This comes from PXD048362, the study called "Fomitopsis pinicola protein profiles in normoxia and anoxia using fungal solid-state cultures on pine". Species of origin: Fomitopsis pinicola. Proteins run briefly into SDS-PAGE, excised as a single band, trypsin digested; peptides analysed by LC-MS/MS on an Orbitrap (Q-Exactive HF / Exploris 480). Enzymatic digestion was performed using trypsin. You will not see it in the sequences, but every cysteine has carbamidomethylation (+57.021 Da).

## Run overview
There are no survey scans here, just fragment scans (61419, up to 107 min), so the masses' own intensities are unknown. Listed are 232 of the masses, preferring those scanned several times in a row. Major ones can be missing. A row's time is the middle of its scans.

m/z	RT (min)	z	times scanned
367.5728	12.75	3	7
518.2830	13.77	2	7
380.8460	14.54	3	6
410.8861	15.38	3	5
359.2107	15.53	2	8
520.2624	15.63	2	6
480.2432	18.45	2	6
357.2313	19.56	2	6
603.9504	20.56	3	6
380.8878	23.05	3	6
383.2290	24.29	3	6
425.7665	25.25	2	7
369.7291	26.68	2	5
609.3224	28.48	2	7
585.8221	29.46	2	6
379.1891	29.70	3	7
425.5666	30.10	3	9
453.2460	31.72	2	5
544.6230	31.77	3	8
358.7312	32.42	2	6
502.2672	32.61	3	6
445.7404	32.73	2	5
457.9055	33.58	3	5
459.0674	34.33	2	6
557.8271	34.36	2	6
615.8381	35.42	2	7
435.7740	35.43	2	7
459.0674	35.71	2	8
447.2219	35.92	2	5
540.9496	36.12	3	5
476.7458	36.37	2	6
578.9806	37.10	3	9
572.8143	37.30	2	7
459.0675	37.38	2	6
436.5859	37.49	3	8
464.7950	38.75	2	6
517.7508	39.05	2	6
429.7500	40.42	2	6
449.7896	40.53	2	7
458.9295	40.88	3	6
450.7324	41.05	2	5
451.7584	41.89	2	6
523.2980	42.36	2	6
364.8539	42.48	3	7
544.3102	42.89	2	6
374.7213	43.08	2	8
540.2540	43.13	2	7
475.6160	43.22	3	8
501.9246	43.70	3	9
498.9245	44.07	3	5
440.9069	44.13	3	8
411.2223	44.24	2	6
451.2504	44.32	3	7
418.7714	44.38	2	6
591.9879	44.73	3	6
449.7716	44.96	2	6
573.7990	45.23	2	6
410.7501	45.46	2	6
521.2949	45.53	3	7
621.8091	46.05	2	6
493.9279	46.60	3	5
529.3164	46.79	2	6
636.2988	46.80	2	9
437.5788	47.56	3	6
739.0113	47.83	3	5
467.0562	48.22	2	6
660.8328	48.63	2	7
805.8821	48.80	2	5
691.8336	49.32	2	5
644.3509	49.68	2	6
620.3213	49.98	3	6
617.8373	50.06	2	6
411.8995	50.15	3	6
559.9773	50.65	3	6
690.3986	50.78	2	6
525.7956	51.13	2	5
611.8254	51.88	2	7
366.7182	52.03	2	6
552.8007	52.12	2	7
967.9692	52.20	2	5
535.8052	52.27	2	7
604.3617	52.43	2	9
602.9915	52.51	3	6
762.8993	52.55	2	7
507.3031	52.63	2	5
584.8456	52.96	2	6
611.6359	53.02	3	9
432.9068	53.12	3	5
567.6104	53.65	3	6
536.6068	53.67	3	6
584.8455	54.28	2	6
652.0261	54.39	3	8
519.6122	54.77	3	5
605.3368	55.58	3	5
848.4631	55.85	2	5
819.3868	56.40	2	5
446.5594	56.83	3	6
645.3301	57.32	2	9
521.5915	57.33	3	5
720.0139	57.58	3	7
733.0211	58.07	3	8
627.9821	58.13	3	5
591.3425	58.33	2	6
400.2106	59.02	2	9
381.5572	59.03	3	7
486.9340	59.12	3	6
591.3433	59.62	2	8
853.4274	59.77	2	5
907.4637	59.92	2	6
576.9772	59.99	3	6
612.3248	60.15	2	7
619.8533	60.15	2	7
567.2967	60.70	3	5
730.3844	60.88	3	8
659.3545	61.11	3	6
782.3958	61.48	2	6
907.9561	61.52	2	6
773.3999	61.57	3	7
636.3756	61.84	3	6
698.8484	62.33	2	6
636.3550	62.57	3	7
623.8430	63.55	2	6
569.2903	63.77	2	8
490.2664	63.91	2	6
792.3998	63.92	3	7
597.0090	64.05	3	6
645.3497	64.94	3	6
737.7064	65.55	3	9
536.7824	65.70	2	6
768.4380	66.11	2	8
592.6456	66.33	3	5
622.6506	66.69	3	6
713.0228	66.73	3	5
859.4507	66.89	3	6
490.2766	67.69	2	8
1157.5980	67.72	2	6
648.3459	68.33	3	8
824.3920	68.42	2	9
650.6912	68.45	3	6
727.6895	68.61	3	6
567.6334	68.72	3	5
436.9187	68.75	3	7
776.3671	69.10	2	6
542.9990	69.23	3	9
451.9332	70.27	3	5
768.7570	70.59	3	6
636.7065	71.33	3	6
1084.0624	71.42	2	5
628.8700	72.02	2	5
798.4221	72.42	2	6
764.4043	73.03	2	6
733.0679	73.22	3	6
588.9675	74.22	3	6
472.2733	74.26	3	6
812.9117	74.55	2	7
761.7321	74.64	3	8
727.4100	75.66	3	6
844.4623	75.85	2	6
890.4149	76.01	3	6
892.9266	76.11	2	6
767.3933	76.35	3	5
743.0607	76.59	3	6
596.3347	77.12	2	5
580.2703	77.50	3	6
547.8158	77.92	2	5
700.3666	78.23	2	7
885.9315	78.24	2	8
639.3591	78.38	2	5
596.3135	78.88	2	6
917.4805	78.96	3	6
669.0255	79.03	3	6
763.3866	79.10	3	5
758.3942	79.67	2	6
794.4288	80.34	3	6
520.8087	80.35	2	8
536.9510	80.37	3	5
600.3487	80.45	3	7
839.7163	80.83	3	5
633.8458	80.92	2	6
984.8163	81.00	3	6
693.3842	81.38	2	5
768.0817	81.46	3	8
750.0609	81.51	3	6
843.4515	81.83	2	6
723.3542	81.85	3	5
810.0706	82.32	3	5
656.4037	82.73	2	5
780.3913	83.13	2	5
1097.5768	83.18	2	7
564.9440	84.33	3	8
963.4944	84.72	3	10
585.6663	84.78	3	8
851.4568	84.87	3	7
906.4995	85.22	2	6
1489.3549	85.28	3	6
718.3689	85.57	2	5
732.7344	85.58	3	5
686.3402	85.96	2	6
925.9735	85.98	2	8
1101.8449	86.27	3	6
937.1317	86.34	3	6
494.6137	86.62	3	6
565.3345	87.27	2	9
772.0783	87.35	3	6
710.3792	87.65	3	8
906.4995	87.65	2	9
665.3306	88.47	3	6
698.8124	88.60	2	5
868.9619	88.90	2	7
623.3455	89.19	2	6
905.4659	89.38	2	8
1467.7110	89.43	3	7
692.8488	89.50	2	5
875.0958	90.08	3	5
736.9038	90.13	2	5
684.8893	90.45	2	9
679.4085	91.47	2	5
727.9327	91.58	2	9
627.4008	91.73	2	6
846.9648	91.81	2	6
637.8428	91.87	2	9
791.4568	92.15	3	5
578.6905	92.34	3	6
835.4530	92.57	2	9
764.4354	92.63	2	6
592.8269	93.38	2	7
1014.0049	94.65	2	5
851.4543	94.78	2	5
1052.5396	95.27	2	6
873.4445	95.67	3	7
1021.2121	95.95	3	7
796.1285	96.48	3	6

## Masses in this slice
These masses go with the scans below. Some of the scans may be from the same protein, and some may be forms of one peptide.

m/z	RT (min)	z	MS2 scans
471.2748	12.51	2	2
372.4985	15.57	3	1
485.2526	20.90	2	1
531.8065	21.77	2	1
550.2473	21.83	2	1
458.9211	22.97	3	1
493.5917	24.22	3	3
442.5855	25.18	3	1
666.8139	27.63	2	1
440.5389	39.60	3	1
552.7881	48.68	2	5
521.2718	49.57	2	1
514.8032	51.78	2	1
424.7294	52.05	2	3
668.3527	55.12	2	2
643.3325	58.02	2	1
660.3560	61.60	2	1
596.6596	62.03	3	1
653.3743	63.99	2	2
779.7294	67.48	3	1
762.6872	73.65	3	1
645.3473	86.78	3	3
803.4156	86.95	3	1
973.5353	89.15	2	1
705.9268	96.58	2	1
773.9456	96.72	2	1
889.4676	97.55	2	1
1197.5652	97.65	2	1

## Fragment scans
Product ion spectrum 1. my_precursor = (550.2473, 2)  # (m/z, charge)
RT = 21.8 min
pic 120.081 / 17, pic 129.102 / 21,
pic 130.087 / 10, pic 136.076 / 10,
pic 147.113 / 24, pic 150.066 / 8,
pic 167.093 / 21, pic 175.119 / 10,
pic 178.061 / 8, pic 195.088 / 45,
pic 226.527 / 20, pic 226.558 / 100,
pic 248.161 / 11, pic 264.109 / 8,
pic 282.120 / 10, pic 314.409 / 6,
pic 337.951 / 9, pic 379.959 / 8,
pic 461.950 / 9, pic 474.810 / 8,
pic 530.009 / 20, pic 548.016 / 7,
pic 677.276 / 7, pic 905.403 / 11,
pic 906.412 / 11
Fragment assignments:
m/z 147.113: y1 +K
m/z 248.161: y2 +T
m/z 905.403: y7
m/z 195.088: b2 +GH
m/z 282.120: b3 +S
m/z 129.102: y1-H2O
m/z 130.087: y1-NH3
m/z 264.109: b3-H2O
m/z 167.093: a2
m/z 120.081: F immonium
m/z 136.076: Y immonium
m/z 906.412: y7 M+1
Top hit: GHSMEYFTK
Confidence: 0.99

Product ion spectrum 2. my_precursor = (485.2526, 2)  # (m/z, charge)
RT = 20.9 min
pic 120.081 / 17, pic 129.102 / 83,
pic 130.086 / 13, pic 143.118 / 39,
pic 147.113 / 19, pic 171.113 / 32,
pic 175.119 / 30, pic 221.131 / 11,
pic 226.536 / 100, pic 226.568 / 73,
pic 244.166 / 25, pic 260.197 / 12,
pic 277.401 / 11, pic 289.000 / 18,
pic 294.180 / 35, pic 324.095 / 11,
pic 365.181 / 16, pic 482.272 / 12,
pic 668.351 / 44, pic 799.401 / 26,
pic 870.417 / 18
Fragment assignments:
m/z 147.113: y1 +K
m/z 244.166: y2 +P
m/z 482.272: y4 +TH
m/z 668.351: y5 +W
m/z 171.113: b2 +VA
m/z 129.102: y1-H2O
m/z 130.086: y1-NH3
m/z 143.118: a2
Top hit: VAMWTHPK
Confidence: 0.99

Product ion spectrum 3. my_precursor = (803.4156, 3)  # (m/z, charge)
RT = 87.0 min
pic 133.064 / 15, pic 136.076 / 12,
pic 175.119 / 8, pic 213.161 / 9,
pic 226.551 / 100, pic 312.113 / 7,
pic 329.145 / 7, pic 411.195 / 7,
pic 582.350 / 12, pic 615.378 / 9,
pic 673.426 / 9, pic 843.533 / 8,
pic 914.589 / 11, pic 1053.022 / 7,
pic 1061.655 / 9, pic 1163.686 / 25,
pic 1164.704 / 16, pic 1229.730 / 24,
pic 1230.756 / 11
Fragment assignments:
m/z 673.426: y6
m/z 843.533: y8 +GL
m/z 914.589: y9 +A
m/z 1061.655: y10 +F
m/z 1229.730: y12 +PA
m/z 615.378: y12++
m/z 329.145: b3 +QAE
m/z 312.113: b3-NH3
m/z 411.195: b4-NH3
m/z 136.076: Y immonium
Top hit: QAEVVMENYDPAFAGLVASLRK
Confidence: 0.90

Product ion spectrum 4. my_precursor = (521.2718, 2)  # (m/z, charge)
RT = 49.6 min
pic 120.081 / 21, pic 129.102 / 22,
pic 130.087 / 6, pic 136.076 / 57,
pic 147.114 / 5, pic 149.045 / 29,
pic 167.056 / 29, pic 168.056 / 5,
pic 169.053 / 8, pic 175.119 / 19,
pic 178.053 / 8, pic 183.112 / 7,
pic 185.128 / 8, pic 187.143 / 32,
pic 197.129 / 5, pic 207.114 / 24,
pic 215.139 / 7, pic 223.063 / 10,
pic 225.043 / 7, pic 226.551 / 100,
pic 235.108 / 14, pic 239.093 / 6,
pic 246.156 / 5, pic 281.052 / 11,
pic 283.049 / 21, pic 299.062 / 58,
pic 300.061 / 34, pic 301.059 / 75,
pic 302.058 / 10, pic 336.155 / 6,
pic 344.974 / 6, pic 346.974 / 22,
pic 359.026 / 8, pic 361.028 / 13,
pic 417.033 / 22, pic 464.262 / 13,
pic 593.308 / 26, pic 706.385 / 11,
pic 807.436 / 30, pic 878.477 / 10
Fragment assignments:
m/z 175.119: y1 +R
m/z 246.156: y2 +A
m/z 464.262: y4 +AF
m/z 593.308: y5 +E
m/z 706.385: y6 +I
m/z 807.436: y7 +T
m/z 878.477: y8 +A
m/z 235.108: b2 +YA
m/z 336.155: b3 +T
m/z 207.114: a2
m/z 120.081: F immonium
m/z 136.076: Y immonium
Top hit: YATIEAFAR
Confidence: 0.99

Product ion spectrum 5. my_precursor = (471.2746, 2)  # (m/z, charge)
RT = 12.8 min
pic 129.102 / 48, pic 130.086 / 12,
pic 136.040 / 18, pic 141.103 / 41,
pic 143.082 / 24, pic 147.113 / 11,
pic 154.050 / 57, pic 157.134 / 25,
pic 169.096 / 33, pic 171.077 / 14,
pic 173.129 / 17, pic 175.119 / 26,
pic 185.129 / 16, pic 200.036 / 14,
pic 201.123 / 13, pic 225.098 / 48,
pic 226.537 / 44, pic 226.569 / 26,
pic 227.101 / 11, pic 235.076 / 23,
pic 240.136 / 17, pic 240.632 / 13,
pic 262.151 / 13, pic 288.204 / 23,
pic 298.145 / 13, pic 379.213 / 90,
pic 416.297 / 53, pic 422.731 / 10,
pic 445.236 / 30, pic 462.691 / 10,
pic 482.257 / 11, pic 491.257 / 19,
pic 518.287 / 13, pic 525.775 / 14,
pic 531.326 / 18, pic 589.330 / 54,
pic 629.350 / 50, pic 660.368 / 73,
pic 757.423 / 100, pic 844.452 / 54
Fragment assignments:
m/z 147.113: y1 +K
m/z 518.287: y5
m/z 589.330: y6 +A
m/z 660.368: y7 +A
m/z 757.423: y8 +P
m/z 379.213: y8++
m/z 185.129: b2 +IA
m/z 129.102: y1-H2O
m/z 130.086: y1-NH3
m/z 201.123: y2-NH3
m/z 157.134: a2
m/z 240.136: APA internal
Top hit: IAPAAATQAK
Confidence: 0.99

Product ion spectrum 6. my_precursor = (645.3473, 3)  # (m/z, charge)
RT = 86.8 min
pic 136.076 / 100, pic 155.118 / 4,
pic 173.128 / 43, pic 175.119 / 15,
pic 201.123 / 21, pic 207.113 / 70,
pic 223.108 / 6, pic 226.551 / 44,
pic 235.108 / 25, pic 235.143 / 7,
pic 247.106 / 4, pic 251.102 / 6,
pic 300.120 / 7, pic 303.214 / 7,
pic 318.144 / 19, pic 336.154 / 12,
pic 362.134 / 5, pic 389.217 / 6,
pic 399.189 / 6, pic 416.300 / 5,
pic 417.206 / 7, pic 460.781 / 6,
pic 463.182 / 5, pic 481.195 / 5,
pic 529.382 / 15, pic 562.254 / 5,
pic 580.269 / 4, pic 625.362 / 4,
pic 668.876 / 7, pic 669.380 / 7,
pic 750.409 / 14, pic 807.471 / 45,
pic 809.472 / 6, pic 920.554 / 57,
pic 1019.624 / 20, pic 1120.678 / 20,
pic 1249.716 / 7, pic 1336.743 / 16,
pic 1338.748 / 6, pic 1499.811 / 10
Fragment assignments:
m/z 175.119: y1 +R
m/z 303.214: y2 +K
m/z 416.300: y3 +L
m/z 529.382: y4 +L
m/z 807.471: y6 +YD
m/z 920.554: y7 +L
m/z 460.781: y7++
m/z 1019.624: y8 +V
m/z 1120.678: y9 +T
m/z 1249.716: y10 +E
m/z 625.362: y10++
m/z 1336.743: y11 +S
m/z 668.876: y11++
m/z 1499.811: y12 +Y
m/z 750.409: y12++
m/z 235.108: b2 +AY
m/z 336.154: b3 +T
m/z 318.144: b3-H2O
m/z 207.113: a2
m/z 173.128: TV-CO internal
m/z 201.123: TV internal
m/z 223.108: YS-CO internal
m/z 251.102: YS internal
m/z 481.195: YSET internal
m/z 136.076: Y immonium
m/z 669.380: y11++ M+1
Top hit: AYTVYSETVLYDLLKR
Confidence: 0.99

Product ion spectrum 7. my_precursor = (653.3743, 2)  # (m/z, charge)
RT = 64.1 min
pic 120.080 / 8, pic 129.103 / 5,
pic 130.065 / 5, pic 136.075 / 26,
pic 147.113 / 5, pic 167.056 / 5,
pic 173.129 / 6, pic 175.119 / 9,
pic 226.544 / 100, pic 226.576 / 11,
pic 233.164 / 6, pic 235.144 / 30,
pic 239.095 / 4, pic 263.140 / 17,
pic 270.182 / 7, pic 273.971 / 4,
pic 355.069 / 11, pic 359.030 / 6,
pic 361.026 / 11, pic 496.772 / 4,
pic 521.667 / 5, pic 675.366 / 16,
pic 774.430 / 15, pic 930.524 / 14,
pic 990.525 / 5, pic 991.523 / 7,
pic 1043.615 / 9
Fragment assignments:
m/z 147.113: y1 +K
m/z 675.366: y7
m/z 774.430: y8 +V
m/z 930.524: y10 +GV
m/z 1043.615: y11 +I
m/z 263.140: b2 +YV
m/z 129.103: y1-H2O
m/z 235.144: a2
m/z 270.182: VIG internal
m/z 136.075: Y immonium
Top hit: YVIGVVGGSDLVK
Confidence: 0.90

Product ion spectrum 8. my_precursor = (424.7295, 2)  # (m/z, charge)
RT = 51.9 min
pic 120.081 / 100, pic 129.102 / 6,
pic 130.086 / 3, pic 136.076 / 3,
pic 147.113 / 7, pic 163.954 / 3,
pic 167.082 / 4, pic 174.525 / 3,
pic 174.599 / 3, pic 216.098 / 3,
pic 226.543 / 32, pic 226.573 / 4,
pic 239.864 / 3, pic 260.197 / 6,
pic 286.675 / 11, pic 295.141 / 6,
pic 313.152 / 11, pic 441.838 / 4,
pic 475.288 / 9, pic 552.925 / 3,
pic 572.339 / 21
Fragment assignments:
m/z 147.113: y1 +K
m/z 260.197: y2 +I
m/z 475.288: y4 +SQ
m/z 572.339: y5 +P
m/z 286.675: y5++
m/z 129.102: y1-H2O
m/z 130.086: y1-NH3
m/z 216.098: SQ internal
m/z 295.141: PSQ-H2O internal
m/z 313.152: PSQ internal
m/z 120.081: F immonium
Top hit: (+42.01)-SFPSQIK
Confidence: 0.99

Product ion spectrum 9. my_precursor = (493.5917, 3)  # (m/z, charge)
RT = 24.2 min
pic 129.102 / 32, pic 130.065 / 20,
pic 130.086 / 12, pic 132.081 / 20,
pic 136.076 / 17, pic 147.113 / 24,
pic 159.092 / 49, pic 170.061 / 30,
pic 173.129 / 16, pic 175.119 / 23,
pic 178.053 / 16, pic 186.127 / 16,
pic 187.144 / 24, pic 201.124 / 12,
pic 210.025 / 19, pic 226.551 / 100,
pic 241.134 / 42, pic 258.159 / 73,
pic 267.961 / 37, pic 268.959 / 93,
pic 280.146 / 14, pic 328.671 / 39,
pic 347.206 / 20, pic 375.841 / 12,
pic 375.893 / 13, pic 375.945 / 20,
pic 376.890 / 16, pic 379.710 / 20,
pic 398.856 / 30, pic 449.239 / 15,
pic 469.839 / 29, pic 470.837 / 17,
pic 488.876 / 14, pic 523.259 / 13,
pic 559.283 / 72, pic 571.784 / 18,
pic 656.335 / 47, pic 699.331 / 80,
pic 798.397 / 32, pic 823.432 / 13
Fragment assignments:
m/z 175.119: y1 +R
m/z 347.206: y3 +TA
m/z 559.283: y5 +PD
m/z 280.146: y5++
m/z 656.335: y6 +P
m/z 328.671: y6++
m/z 823.432: b8
m/z 187.144: a2
Top hit: TIGHTVVDPPDTAR
Confidence: 0.90

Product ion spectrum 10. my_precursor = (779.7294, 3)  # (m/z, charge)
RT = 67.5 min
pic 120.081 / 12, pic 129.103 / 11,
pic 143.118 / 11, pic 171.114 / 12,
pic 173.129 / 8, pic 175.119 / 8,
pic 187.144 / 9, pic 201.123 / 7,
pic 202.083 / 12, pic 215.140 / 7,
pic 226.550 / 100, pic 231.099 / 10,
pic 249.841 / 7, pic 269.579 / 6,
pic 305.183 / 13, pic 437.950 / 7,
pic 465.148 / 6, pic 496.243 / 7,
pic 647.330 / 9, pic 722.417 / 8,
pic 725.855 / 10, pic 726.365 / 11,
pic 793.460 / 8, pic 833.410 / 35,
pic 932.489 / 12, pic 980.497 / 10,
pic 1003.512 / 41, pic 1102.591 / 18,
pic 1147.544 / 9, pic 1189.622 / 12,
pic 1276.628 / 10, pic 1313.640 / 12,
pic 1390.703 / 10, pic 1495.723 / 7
Fragment assignments:
m/z 175.119: y1 +R
m/z 722.417: y6
m/z 793.460: y7 +A
m/z 1313.640: y12
m/z 725.855: y13++ +H
m/z 215.140: b2 +LT
m/z 187.144: a2
m/z 120.081: F immonium
Top hit: LTETETVIHSDNGFATVAYLR
Confidence: 0.90

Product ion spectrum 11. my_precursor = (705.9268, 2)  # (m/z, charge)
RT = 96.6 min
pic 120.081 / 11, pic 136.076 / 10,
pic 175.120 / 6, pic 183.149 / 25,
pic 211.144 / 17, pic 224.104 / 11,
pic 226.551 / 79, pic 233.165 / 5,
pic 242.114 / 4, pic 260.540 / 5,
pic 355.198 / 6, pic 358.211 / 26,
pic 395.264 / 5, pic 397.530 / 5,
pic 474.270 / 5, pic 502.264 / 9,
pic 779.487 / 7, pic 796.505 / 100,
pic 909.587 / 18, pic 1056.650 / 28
Fragment assignments:
m/z 175.120: y1 +R
m/z 796.505: y7
m/z 909.587: y8 +I
m/z 1056.650: y9 +F
m/z 242.114: b3 +GSP
m/z 355.198: b4 +I
m/z 502.264: b5 +F
m/z 779.487: y7-NH3
m/z 224.104: b3-H2O
m/z 474.270: a5
m/z 183.149: PI-CO internal
m/z 211.144: PI internal
m/z 358.211: PIF internal
m/z 395.264: PILA internal
m/z 120.081: F immonium
Top hit: GSPIFIPILAINR
Confidence: 0.90

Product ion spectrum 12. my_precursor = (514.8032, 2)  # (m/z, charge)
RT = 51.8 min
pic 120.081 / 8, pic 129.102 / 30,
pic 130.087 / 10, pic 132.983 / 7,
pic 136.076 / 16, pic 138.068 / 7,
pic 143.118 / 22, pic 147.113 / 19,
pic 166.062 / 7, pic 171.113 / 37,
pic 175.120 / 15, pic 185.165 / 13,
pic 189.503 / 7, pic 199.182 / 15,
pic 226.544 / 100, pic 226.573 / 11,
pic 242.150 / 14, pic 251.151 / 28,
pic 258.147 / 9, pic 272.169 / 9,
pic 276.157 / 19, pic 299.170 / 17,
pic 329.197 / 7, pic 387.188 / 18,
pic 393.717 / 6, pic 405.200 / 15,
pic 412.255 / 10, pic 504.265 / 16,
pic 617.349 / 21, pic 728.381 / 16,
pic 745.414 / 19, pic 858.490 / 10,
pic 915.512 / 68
Fragment assignments:
m/z 147.113: y1 +K
m/z 276.157: y2 +E
m/z 405.200: y3 +E
m/z 504.265: y4 +V
m/z 617.349: y5 +L
m/z 745.414: y6 +Q
m/z 858.490: y7 +L
m/z 915.512: y8 +G
m/z 171.113: b2 +IG
m/z 412.255: b4 +LQ
m/z 129.102: y1-H2O
m/z 130.087: y1-NH3
m/z 258.147: y2-H2O
m/z 387.188: y3-H2O
m/z 728.381: y6-NH3
m/z 143.118: a2
m/z 242.150: LQ internal
m/z 299.170: GLQ internal
Top hit: IGLQLVEEK
Confidence: 0.99

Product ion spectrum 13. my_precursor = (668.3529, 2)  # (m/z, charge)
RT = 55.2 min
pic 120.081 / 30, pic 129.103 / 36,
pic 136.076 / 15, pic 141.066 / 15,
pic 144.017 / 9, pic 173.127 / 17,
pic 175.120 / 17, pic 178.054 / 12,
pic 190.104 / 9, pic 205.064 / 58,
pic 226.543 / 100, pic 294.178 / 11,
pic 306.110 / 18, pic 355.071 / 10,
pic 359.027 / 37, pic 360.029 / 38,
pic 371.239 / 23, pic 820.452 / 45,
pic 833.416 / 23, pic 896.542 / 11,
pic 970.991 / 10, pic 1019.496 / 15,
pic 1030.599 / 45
Fragment assignments:
m/z 820.452: y7
m/z 1030.599: y9 +PL
m/z 205.064: b2 +M(+15.99)G
m/z 306.110: b3 +T
m/z 129.103: y1-H2O
m/z 141.066: b2-CH4SO
m/z 120.081: F immonium
Top hit: M(+15.99)GTPLPTQSFIK
Confidence: 0.90

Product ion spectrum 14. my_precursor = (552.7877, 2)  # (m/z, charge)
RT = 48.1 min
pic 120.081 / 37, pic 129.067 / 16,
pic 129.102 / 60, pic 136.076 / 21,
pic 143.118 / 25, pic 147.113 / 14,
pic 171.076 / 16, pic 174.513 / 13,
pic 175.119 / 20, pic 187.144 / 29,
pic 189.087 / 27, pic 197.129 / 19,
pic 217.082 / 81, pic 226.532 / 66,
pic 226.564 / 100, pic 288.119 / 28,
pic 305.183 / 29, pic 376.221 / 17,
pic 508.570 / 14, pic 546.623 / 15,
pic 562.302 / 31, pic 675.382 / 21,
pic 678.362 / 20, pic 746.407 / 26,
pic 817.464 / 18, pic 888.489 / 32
Fragment assignments:
m/z 147.113: y1 +K
m/z 305.183: y3 +TG
m/z 376.221: y4 +A
m/z 562.302: y5 +W
m/z 675.382: y6 +L
m/z 817.464: y8 +AA
m/z 888.489: y9 +A
m/z 217.082: b2 +TD
m/z 288.119: b3 +A
m/z 129.102: y1-H2O
m/z 189.087: a2
Top hit: TDAAALWATGK
Confidence: 0.99

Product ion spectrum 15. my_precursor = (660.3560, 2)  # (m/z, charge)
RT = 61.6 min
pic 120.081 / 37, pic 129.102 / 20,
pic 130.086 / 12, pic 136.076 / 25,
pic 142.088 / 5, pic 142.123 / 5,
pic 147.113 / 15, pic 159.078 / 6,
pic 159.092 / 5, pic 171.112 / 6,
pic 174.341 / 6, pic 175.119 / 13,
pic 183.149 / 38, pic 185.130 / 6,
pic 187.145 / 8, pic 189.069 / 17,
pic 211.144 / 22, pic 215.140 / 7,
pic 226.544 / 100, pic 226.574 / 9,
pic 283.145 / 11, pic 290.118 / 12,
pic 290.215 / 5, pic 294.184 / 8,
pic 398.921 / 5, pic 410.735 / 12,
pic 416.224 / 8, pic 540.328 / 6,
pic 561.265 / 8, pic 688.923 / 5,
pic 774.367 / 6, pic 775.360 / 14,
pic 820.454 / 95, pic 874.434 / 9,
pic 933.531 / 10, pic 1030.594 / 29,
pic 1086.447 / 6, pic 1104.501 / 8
Against scan 13, this peptide measures about 15.99 Da lighter. Shared peaks include that scan's y7 and y9. Shifted by that mass: scan 13's b2 to 189.069, b3 to 290.118.
Fragment assignments:
m/z 147.113: y1 +K
m/z 820.454: y7
m/z 410.735: y7++
m/z 933.531: y8 +L
m/z 1030.594: y9 +P
m/z 189.069: b2 +MG
m/z 290.118: b3 +T
m/z 129.102: y1-H2O
m/z 130.086: y1-NH3
m/z 561.265: PTQSF internal
m/z 120.081: F immonium
Top hit: MGTPLPTQSFIK
Confidence: 0.90

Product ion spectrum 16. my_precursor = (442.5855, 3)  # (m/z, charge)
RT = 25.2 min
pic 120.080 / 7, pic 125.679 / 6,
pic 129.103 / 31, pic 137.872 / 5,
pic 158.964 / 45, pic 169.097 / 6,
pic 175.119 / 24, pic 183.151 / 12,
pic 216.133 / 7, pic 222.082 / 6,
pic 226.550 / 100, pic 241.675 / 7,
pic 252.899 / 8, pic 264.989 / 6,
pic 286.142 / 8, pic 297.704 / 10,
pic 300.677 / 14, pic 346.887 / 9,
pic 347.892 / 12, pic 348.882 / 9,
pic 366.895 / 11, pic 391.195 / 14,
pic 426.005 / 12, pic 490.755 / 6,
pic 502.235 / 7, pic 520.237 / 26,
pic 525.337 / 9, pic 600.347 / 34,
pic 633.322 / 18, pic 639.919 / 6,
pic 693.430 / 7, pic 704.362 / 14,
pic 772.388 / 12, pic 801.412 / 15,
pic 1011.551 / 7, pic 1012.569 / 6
Fragment assignments:
m/z 175.119: y1 +R
m/z 391.195: y3 +SE
m/z 520.237: y4 +E
m/z 633.322: y5 +L
m/z 704.362: y6 +A
m/z 801.412: y7 +P
m/z 1011.551: y9 +PL
m/z 525.337: b5
m/z 693.430: b7 +PA
m/z 169.097: b2-H2O
Top hit: VSKPLPALESER
Confidence: 0.99

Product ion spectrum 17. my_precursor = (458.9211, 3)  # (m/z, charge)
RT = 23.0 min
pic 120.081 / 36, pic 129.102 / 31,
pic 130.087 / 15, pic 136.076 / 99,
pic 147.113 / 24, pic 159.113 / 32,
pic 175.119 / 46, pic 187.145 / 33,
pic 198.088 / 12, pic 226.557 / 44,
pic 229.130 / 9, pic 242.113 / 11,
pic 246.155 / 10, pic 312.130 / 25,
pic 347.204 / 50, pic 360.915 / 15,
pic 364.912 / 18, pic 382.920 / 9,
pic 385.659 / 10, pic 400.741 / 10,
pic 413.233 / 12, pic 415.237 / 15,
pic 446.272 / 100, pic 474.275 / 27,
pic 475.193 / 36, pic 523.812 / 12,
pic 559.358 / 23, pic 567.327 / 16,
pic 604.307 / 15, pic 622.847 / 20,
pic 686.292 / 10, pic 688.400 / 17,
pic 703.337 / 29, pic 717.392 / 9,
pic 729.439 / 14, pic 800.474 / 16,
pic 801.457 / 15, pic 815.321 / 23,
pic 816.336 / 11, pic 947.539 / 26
Fragment assignments:
m/z 147.113: y1 +K
m/z 729.439: y6
m/z 800.474: y7 +A
m/z 400.741: y7++
m/z 947.539: y8 +F
m/z 474.275: y8++
m/z 523.812: y9++ +V
m/z 567.327: y10++ +S
m/z 242.113: b2 +(+42.01)-AQ
m/z 129.102: y1-H2O
m/z 130.087: y1-NH3
m/z 622.847: y11-NH3++
m/z 120.081: F immonium
Top hit: (+42.01)-AQSVFASRPNKK
Confidence: 0.99
Further peaks fit a co-eluting peptide: SSHYPNEIVTAR [z=3] - y1 175.119, y2 246.155, b3 312.130, y3 347.204, y4 446.272, b4 475.193, y5 559.358, b6 686.292, y6 688.400

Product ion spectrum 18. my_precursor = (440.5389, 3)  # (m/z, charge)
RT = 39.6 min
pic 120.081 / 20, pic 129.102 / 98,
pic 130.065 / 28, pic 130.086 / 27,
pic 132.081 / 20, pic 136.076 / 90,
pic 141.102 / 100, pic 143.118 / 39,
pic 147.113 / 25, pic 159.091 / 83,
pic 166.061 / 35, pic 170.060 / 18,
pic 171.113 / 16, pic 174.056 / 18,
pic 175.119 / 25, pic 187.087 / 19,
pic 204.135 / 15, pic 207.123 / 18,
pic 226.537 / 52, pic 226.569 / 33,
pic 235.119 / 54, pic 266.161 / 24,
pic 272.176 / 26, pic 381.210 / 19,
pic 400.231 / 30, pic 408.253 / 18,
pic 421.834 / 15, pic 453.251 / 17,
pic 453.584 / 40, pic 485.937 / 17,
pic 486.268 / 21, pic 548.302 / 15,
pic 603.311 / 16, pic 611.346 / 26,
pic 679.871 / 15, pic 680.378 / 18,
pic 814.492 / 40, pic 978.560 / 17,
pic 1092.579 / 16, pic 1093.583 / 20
Fragment assignments:
m/z 175.119: y1 +R
m/z 400.231: y4 +PAG
m/z 120.081: F immonium
m/z 136.076: Y immonium
Top hit: EHDIDFYPAGR
Confidence: 0.60

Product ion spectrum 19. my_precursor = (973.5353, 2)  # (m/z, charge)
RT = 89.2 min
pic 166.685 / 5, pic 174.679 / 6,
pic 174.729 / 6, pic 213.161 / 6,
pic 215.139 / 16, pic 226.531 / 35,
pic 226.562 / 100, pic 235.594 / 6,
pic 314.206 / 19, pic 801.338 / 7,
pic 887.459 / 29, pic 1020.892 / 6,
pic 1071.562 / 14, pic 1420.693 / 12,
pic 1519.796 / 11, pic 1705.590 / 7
Fragment assignments:
m/z 887.459: y8
m/z 1071.562: y10 +AL
m/z 1420.693: y13 +DSF
m/z 1519.796: y14 +V
m/z 215.139: b2 +TL
m/z 314.206: b3 +V
Top hit: TLVIVDSFALPVQGTETR
Confidence: 0.90

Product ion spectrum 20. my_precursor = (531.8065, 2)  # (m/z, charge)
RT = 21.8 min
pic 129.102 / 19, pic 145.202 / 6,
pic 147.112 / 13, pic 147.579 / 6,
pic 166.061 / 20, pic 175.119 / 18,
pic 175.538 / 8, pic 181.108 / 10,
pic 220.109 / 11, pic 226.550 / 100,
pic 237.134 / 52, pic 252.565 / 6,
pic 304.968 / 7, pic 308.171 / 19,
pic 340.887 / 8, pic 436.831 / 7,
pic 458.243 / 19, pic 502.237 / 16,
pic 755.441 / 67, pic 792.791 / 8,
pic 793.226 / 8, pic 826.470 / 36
Fragment assignments:
m/z 175.119: y1 +R
m/z 755.441: y7
m/z 826.470: y8 +A
m/z 237.134: b2 +VH
m/z 308.171: b3 +A
Top hit: VHAPVPSSIR
Confidence: 0.90

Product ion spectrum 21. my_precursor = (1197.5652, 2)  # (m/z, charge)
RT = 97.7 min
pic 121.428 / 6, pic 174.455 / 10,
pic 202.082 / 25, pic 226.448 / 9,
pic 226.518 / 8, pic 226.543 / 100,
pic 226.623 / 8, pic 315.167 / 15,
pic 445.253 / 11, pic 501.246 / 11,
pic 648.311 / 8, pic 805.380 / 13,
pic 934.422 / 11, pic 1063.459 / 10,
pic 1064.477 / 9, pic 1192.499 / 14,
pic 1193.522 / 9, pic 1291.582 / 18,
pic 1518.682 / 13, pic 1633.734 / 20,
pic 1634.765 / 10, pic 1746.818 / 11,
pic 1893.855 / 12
Fragment assignments:
m/z 445.253: y4
m/z 805.380: y8
m/z 934.422: y9 +E
m/z 1063.459: y10 +E
m/z 1192.499: y11 +E
m/z 1291.582: y12 +V
m/z 1518.682: y14 +NI
m/z 1633.734: y15 +D
m/z 1746.818: y16 +I
m/z 1893.855: y17 +F
m/z 202.082: b2 +SN
m/z 315.167: b3 +I
m/z 501.246: b4 +W
m/z 648.311: b5 +F
Top hit: SNIWFIDNIVEEESGTDVGNR
Confidence: 0.99

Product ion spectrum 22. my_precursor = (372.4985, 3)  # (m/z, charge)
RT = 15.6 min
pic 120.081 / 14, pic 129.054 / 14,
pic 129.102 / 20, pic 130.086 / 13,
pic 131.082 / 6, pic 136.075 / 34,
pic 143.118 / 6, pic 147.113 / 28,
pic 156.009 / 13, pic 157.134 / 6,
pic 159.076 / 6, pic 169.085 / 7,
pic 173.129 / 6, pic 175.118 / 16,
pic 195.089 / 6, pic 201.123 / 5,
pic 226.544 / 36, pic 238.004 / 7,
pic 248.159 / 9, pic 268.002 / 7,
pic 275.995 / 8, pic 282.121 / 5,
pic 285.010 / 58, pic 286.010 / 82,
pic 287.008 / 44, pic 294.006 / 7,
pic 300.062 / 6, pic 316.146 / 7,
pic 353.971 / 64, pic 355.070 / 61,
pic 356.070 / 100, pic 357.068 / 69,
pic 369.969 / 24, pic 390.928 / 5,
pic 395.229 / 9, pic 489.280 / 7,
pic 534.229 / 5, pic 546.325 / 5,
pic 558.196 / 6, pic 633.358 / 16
Against scan 1, the neutral mass is about 15.99 Da heavier. Shared peaks include that scan's b2, b3, y1 and y2.
Fragment assignments:
m/z 147.113: y1 +K
m/z 248.159: y2 +T
m/z 395.229: y3 +F
m/z 195.089: b2 +GH
m/z 282.121: b3 +S
m/z 558.196: b5 +M(+15.99)E
m/z 129.102: y1-H2O
m/z 130.086: y1-NH3
m/z 120.081: F immonium
m/z 136.075: Y immonium
Top hit: GHSM(+15.99)EYFTK
Confidence: 0.90

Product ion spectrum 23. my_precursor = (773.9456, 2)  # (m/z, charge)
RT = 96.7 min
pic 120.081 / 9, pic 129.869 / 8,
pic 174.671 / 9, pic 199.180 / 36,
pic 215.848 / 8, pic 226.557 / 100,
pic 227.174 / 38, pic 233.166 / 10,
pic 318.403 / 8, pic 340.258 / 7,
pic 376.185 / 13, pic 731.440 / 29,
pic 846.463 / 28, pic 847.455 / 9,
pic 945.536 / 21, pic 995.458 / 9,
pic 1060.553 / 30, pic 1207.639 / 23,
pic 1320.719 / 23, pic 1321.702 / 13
Fragment assignments:
m/z 731.440: y7
m/z 846.463: y8 +D
m/z 945.536: y9 +V
m/z 1060.553: y10 +D
m/z 1207.639: y11 +F
m/z 1320.719: y12 +L
m/z 227.174: b2 +LI
m/z 340.258: b3 +L
m/z 199.180: a2
m/z 376.185: LFD internal
m/z 120.081: F immonium
Top hit: LILFDVDGTLTLAR
Confidence: 0.90

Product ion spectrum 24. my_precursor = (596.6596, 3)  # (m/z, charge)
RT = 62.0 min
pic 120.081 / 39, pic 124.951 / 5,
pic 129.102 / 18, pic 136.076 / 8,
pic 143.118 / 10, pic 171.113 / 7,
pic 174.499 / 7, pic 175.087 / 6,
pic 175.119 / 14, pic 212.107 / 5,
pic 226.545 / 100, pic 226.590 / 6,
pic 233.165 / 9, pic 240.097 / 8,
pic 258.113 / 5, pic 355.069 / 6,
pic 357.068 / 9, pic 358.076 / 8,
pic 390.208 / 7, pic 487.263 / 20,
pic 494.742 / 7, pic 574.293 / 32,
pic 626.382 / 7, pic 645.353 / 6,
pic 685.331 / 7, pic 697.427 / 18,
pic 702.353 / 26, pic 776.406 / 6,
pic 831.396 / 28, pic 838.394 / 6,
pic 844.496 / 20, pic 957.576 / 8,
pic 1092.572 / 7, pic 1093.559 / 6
Fragment assignments:
m/z 175.119: y1 +R
m/z 390.208: y3 +SQ
m/z 487.263: y4 +P
m/z 574.293: y5 +S
m/z 702.353: y6 +Q
m/z 831.396: y7 +E
m/z 626.382: b6
m/z 697.427: b7 +A
m/z 844.496: b8 +F
m/z 957.576: b9 +I
m/z 685.331: y6-NH3
m/z 143.118: AV-CO internal
m/z 171.113: AV internal
m/z 120.081: F immonium
Top hit: VKLDAVAFIEQSPSQR
Confidence: 0.98

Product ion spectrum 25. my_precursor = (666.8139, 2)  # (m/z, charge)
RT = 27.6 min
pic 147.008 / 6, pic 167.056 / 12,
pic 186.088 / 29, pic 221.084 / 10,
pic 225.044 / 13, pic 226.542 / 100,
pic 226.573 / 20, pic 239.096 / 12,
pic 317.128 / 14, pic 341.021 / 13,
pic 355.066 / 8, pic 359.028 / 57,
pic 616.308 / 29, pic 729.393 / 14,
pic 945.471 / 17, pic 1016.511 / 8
Fragment assignments:
m/z 616.308: y5
m/z 729.393: y6 +I
m/z 945.471: y8 +TD
m/z 1016.511: y9 +A
m/z 186.088: b2 +AN
m/z 317.128: b3 +M
Top hit: ANMATDIPESQR
Confidence: 0.90

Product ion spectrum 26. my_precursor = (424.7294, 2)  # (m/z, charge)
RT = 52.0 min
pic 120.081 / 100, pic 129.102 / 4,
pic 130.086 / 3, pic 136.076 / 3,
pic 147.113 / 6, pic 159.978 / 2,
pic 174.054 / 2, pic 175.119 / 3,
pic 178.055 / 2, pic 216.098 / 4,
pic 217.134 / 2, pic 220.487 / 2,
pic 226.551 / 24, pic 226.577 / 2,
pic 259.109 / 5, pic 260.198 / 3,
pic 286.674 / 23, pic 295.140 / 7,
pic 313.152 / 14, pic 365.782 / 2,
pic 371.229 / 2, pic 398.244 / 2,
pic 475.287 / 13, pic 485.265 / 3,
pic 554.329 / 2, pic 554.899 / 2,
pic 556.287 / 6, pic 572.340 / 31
Same precursor as scan 8 and at about the same time. The peaks in common include that scan's y1, y2, y4, y5 and y5++.
Fragment assignments:
m/z 147.113: y1 +K
m/z 260.198: y2 +I
m/z 475.287: y4 +SQ
m/z 572.340: y5 +P
m/z 286.674: y5++
m/z 129.102: y1-H2O
m/z 130.086: y1-NH3
m/z 371.229: y3-NH3
m/z 554.329: y5-H2O
m/z 259.109: b2-H2O
m/z 216.098: SQ internal
m/z 295.140: PSQ-H2O internal
m/z 313.152: PSQ internal
m/z 120.081: F immonium
Top hit: (+42.01)-SFPSQIK
Confidence: 0.99

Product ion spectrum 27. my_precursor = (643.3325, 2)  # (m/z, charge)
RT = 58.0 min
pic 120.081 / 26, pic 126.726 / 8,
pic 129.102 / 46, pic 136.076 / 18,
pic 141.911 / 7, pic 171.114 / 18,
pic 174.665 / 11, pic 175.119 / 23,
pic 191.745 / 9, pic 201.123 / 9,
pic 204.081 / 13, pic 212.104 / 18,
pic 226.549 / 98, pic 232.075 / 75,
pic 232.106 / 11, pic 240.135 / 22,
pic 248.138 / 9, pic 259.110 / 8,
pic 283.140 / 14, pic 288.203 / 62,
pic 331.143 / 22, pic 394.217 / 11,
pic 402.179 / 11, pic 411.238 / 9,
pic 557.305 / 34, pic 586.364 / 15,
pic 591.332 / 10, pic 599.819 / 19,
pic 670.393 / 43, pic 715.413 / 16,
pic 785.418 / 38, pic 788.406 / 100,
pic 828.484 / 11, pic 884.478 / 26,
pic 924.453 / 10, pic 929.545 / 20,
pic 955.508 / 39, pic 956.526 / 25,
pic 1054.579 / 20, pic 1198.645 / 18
Fragment assignments:
m/z 175.119: y1 +R
m/z 288.203: y2 +I
m/z 557.305: y5 +PGD
m/z 670.393: y6 +L
m/z 785.418: y7 +D
m/z 884.478: y8 +V
m/z 955.508: y9 +A
m/z 1054.579: y10 +V
m/z 232.075: b2 +AC
m/z 331.143: b3 +V
m/z 402.179: b4 +A
m/z 204.081: a2
m/z 171.114: VA internal
Top hit: ACVAVDLPGDIR
Confidence: 0.99

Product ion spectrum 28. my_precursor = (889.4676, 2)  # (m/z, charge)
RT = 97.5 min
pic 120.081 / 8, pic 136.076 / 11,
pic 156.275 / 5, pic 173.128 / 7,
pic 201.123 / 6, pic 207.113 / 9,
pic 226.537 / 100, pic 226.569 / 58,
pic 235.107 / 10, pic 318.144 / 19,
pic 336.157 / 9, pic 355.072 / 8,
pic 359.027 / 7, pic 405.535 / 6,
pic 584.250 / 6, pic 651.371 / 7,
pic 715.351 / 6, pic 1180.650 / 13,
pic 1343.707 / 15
Compared with scan 6, the neutral mass is about 156.10 Da lighter. Recurring here: that scan's b2 and b3. Moved by the same mass: scan 6's y6 to 651.371 (y5 here), y11 to 1180.650 (y10 here), y12 to 1343.707 (y11 here).
Fragment assignments:
m/z 651.371: y5
m/z 1180.650: y10
m/z 1343.707: y11 +Y
m/z 235.107: b2 +AY
m/z 336.157: b3 +T
m/z 318.144: b3-H2O
m/z 207.113: a2
m/z 136.076: Y immonium
Top hit: AYTVYSETVLYDLLK
Confidence: 0.90

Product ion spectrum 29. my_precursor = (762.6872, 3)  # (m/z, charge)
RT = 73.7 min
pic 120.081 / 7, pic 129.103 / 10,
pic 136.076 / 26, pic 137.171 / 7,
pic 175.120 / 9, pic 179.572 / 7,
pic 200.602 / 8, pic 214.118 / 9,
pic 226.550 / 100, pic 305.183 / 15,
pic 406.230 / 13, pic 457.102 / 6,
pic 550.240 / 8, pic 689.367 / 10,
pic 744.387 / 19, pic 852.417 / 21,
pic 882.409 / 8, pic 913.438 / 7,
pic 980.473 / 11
Fragment assignments:
m/z 175.120: y1 +R
m/z 689.367: y6
m/z 852.417: y7 +Y
m/z 980.473: y8 +Q
m/z 214.118: b2 +VN
m/z 136.076: Y immonium
Top hit: VNAANEANEYMVQYIQGSER
Confidence: 0.90

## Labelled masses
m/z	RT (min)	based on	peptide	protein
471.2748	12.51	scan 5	IAPAAATQAK	Homoaconitase, mitochondrial (S8FGY8)
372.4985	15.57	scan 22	GHSM(+15.99)EYFTK	Dolichyl-phosphate-mannose--protein mannosyltransferase (S8FH73)
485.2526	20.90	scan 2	VAMWTHPK	Dolichyl-phosphate-mannose--protein mannosyltransferase (S8FH73)
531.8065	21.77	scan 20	VHAPVPSSIR	Cytochrome P450 (S8EJM6)
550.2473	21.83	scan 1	GHSMEYFTK	Dolichyl-phosphate-mannose--protein mannosyltransferase (S8FH73)
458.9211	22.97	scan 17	(+42.01)-AQSVFASRPNKK	Phosphomannomutase (S8E8F7)
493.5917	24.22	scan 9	TIGHTVVDPPDTAR	Phosphomannomutase (S8E8F7)
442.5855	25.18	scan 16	VSKPLPALESER	Homoaconitase, mitochondrial (S8FGY8)
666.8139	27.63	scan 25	ANMATDIPESQR	Cytochrome P450 (S8EJM6)
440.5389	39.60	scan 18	EHDIDFYPAGR (uncertain)	Homoaconitase, mitochondrial (S8FGY8), if the peptide is right
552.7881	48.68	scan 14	TDAAALWATGK	Homoaconitase, mitochondrial (S8FGY8)
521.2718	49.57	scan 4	YATIEAFAR	Homoaconitase, mitochondrial (S8FGY8)
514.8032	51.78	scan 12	IGLQLVEEK	Cytochrome P450 (S8EJM6)
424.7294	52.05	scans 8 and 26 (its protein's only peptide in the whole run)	(+42.01)-SFPSQIK	Probable quinone oxidoreductase (A0A165RAK2) (rests on one peptide)
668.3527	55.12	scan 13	M(+15.99)GTPLPTQSFIK	Phosphomannomutase (S8E8F7)
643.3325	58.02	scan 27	ACVAVDLPGDIR	Diphthine--ammonia ligase (S8EHP2)
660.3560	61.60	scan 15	MGTPLPTQSFIK	Phosphomannomutase (S8E8F7)
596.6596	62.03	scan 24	VKLDAVAFIEQSPSQR	Diphthine--ammonia ligase (S8EHP2)
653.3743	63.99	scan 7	YVIGVVGGSDLVK	Phosphomannomutase (S8E8F7)
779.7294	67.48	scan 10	LTETETVIHSDNGFATVAYLR	Diphthine--ammonia ligase (S8EHP2)
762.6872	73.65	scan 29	VNAANEANEYMVQYIQGSER	COP9 signalosome complex subunit 5 (S8E1W2)
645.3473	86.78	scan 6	AYTVYSETVLYDLLKR	Sphingomyelin phosphodiesterase (S8EEA9)
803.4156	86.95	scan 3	QAEVVMENYDPAFAGLVASLRK	Homoaconitase, mitochondrial (S8FGY8)
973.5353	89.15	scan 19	TLVIVDSFALPVQGTETR	COP9 signalosome complex subunit 5 (S8E1W2)
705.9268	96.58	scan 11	GSPIFIPILAINR	Cytochrome P450 (S8EJM6)
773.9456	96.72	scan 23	LILFDVDGTLTLAR	Phosphomannomutase (S8E8F7)
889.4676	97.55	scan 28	AYTVYSETVLYDLLK	Sphingomyelin phosphodiesterase (S8EEA9)
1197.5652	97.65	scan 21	SNIWFIDNIVEEESGTDVGNR	Dolichyl-phosphate-mannose--protein mannosyltransferase (S8FH73)

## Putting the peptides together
- Scans 1, 2, 21 and 22: 3 peptides of Dolichyl-phosphate-mannose--protein mannosyltransferase (FOMPIDRAFT_1162813, S8FH73, Fomitopsis schrenkii). These scans cover residues 213-221, 426-433 and 455-475 of its 714 residues.
- Scans 3, 4, 5, 14 and 16: 5 peptides of Homoaconitase, mitochondrial (FOMPIDRAFT_1024945, S8FGY8, Fomitopsis schrenkii). These scans cover residues 109-117, 170-180, 340-351, 502-511 and 555-576 of its 732 residues. Scan 18 may belong here too.
- Scans 6 and 28: 2 peptides of Sphingomyelin phosphodiesterase (FOMPIDRAFT_1161486, S8EEA9, Fomitopsis schrenkii). These scans cover residues 330-345 of its 679 residues.
- Scans 7, 9, 13, 15, 17 and 23: 5 peptides of Phosphomannomutase (FOMPIDRAFT_1060049, S8E8F7, Fomitopsis schrenkii). These scans cover residues 2-27, 45-57, 87-98 and 235-248 of its 259 residues.
- Scans 10, 24 and 27: 3 peptides of Diphthine--ammonia ligase (FOMPIDRAFT_49117, S8EHP2, Fomitopsis schrenkii). These scans cover residues 171-191 and 322-349 of its 632 residues.
- Scans 11, 12, 20 and 25: 4 peptides of Cytochrome P450 (FOMPIDRAFT_1045390, S8EJM6, Fomitopsis schrenkii). These scans cover residues 264-272, 302-313, 388-397 and 427-439 of its 546 residues.
- Scans 19 and 29: 2 peptides of COP9 signalosome complex subunit 5 (FOMPIDRAFT_1025013, S8E1W2, Fomitopsis schrenkii). These scans cover residues 88-125 of its 359 residues.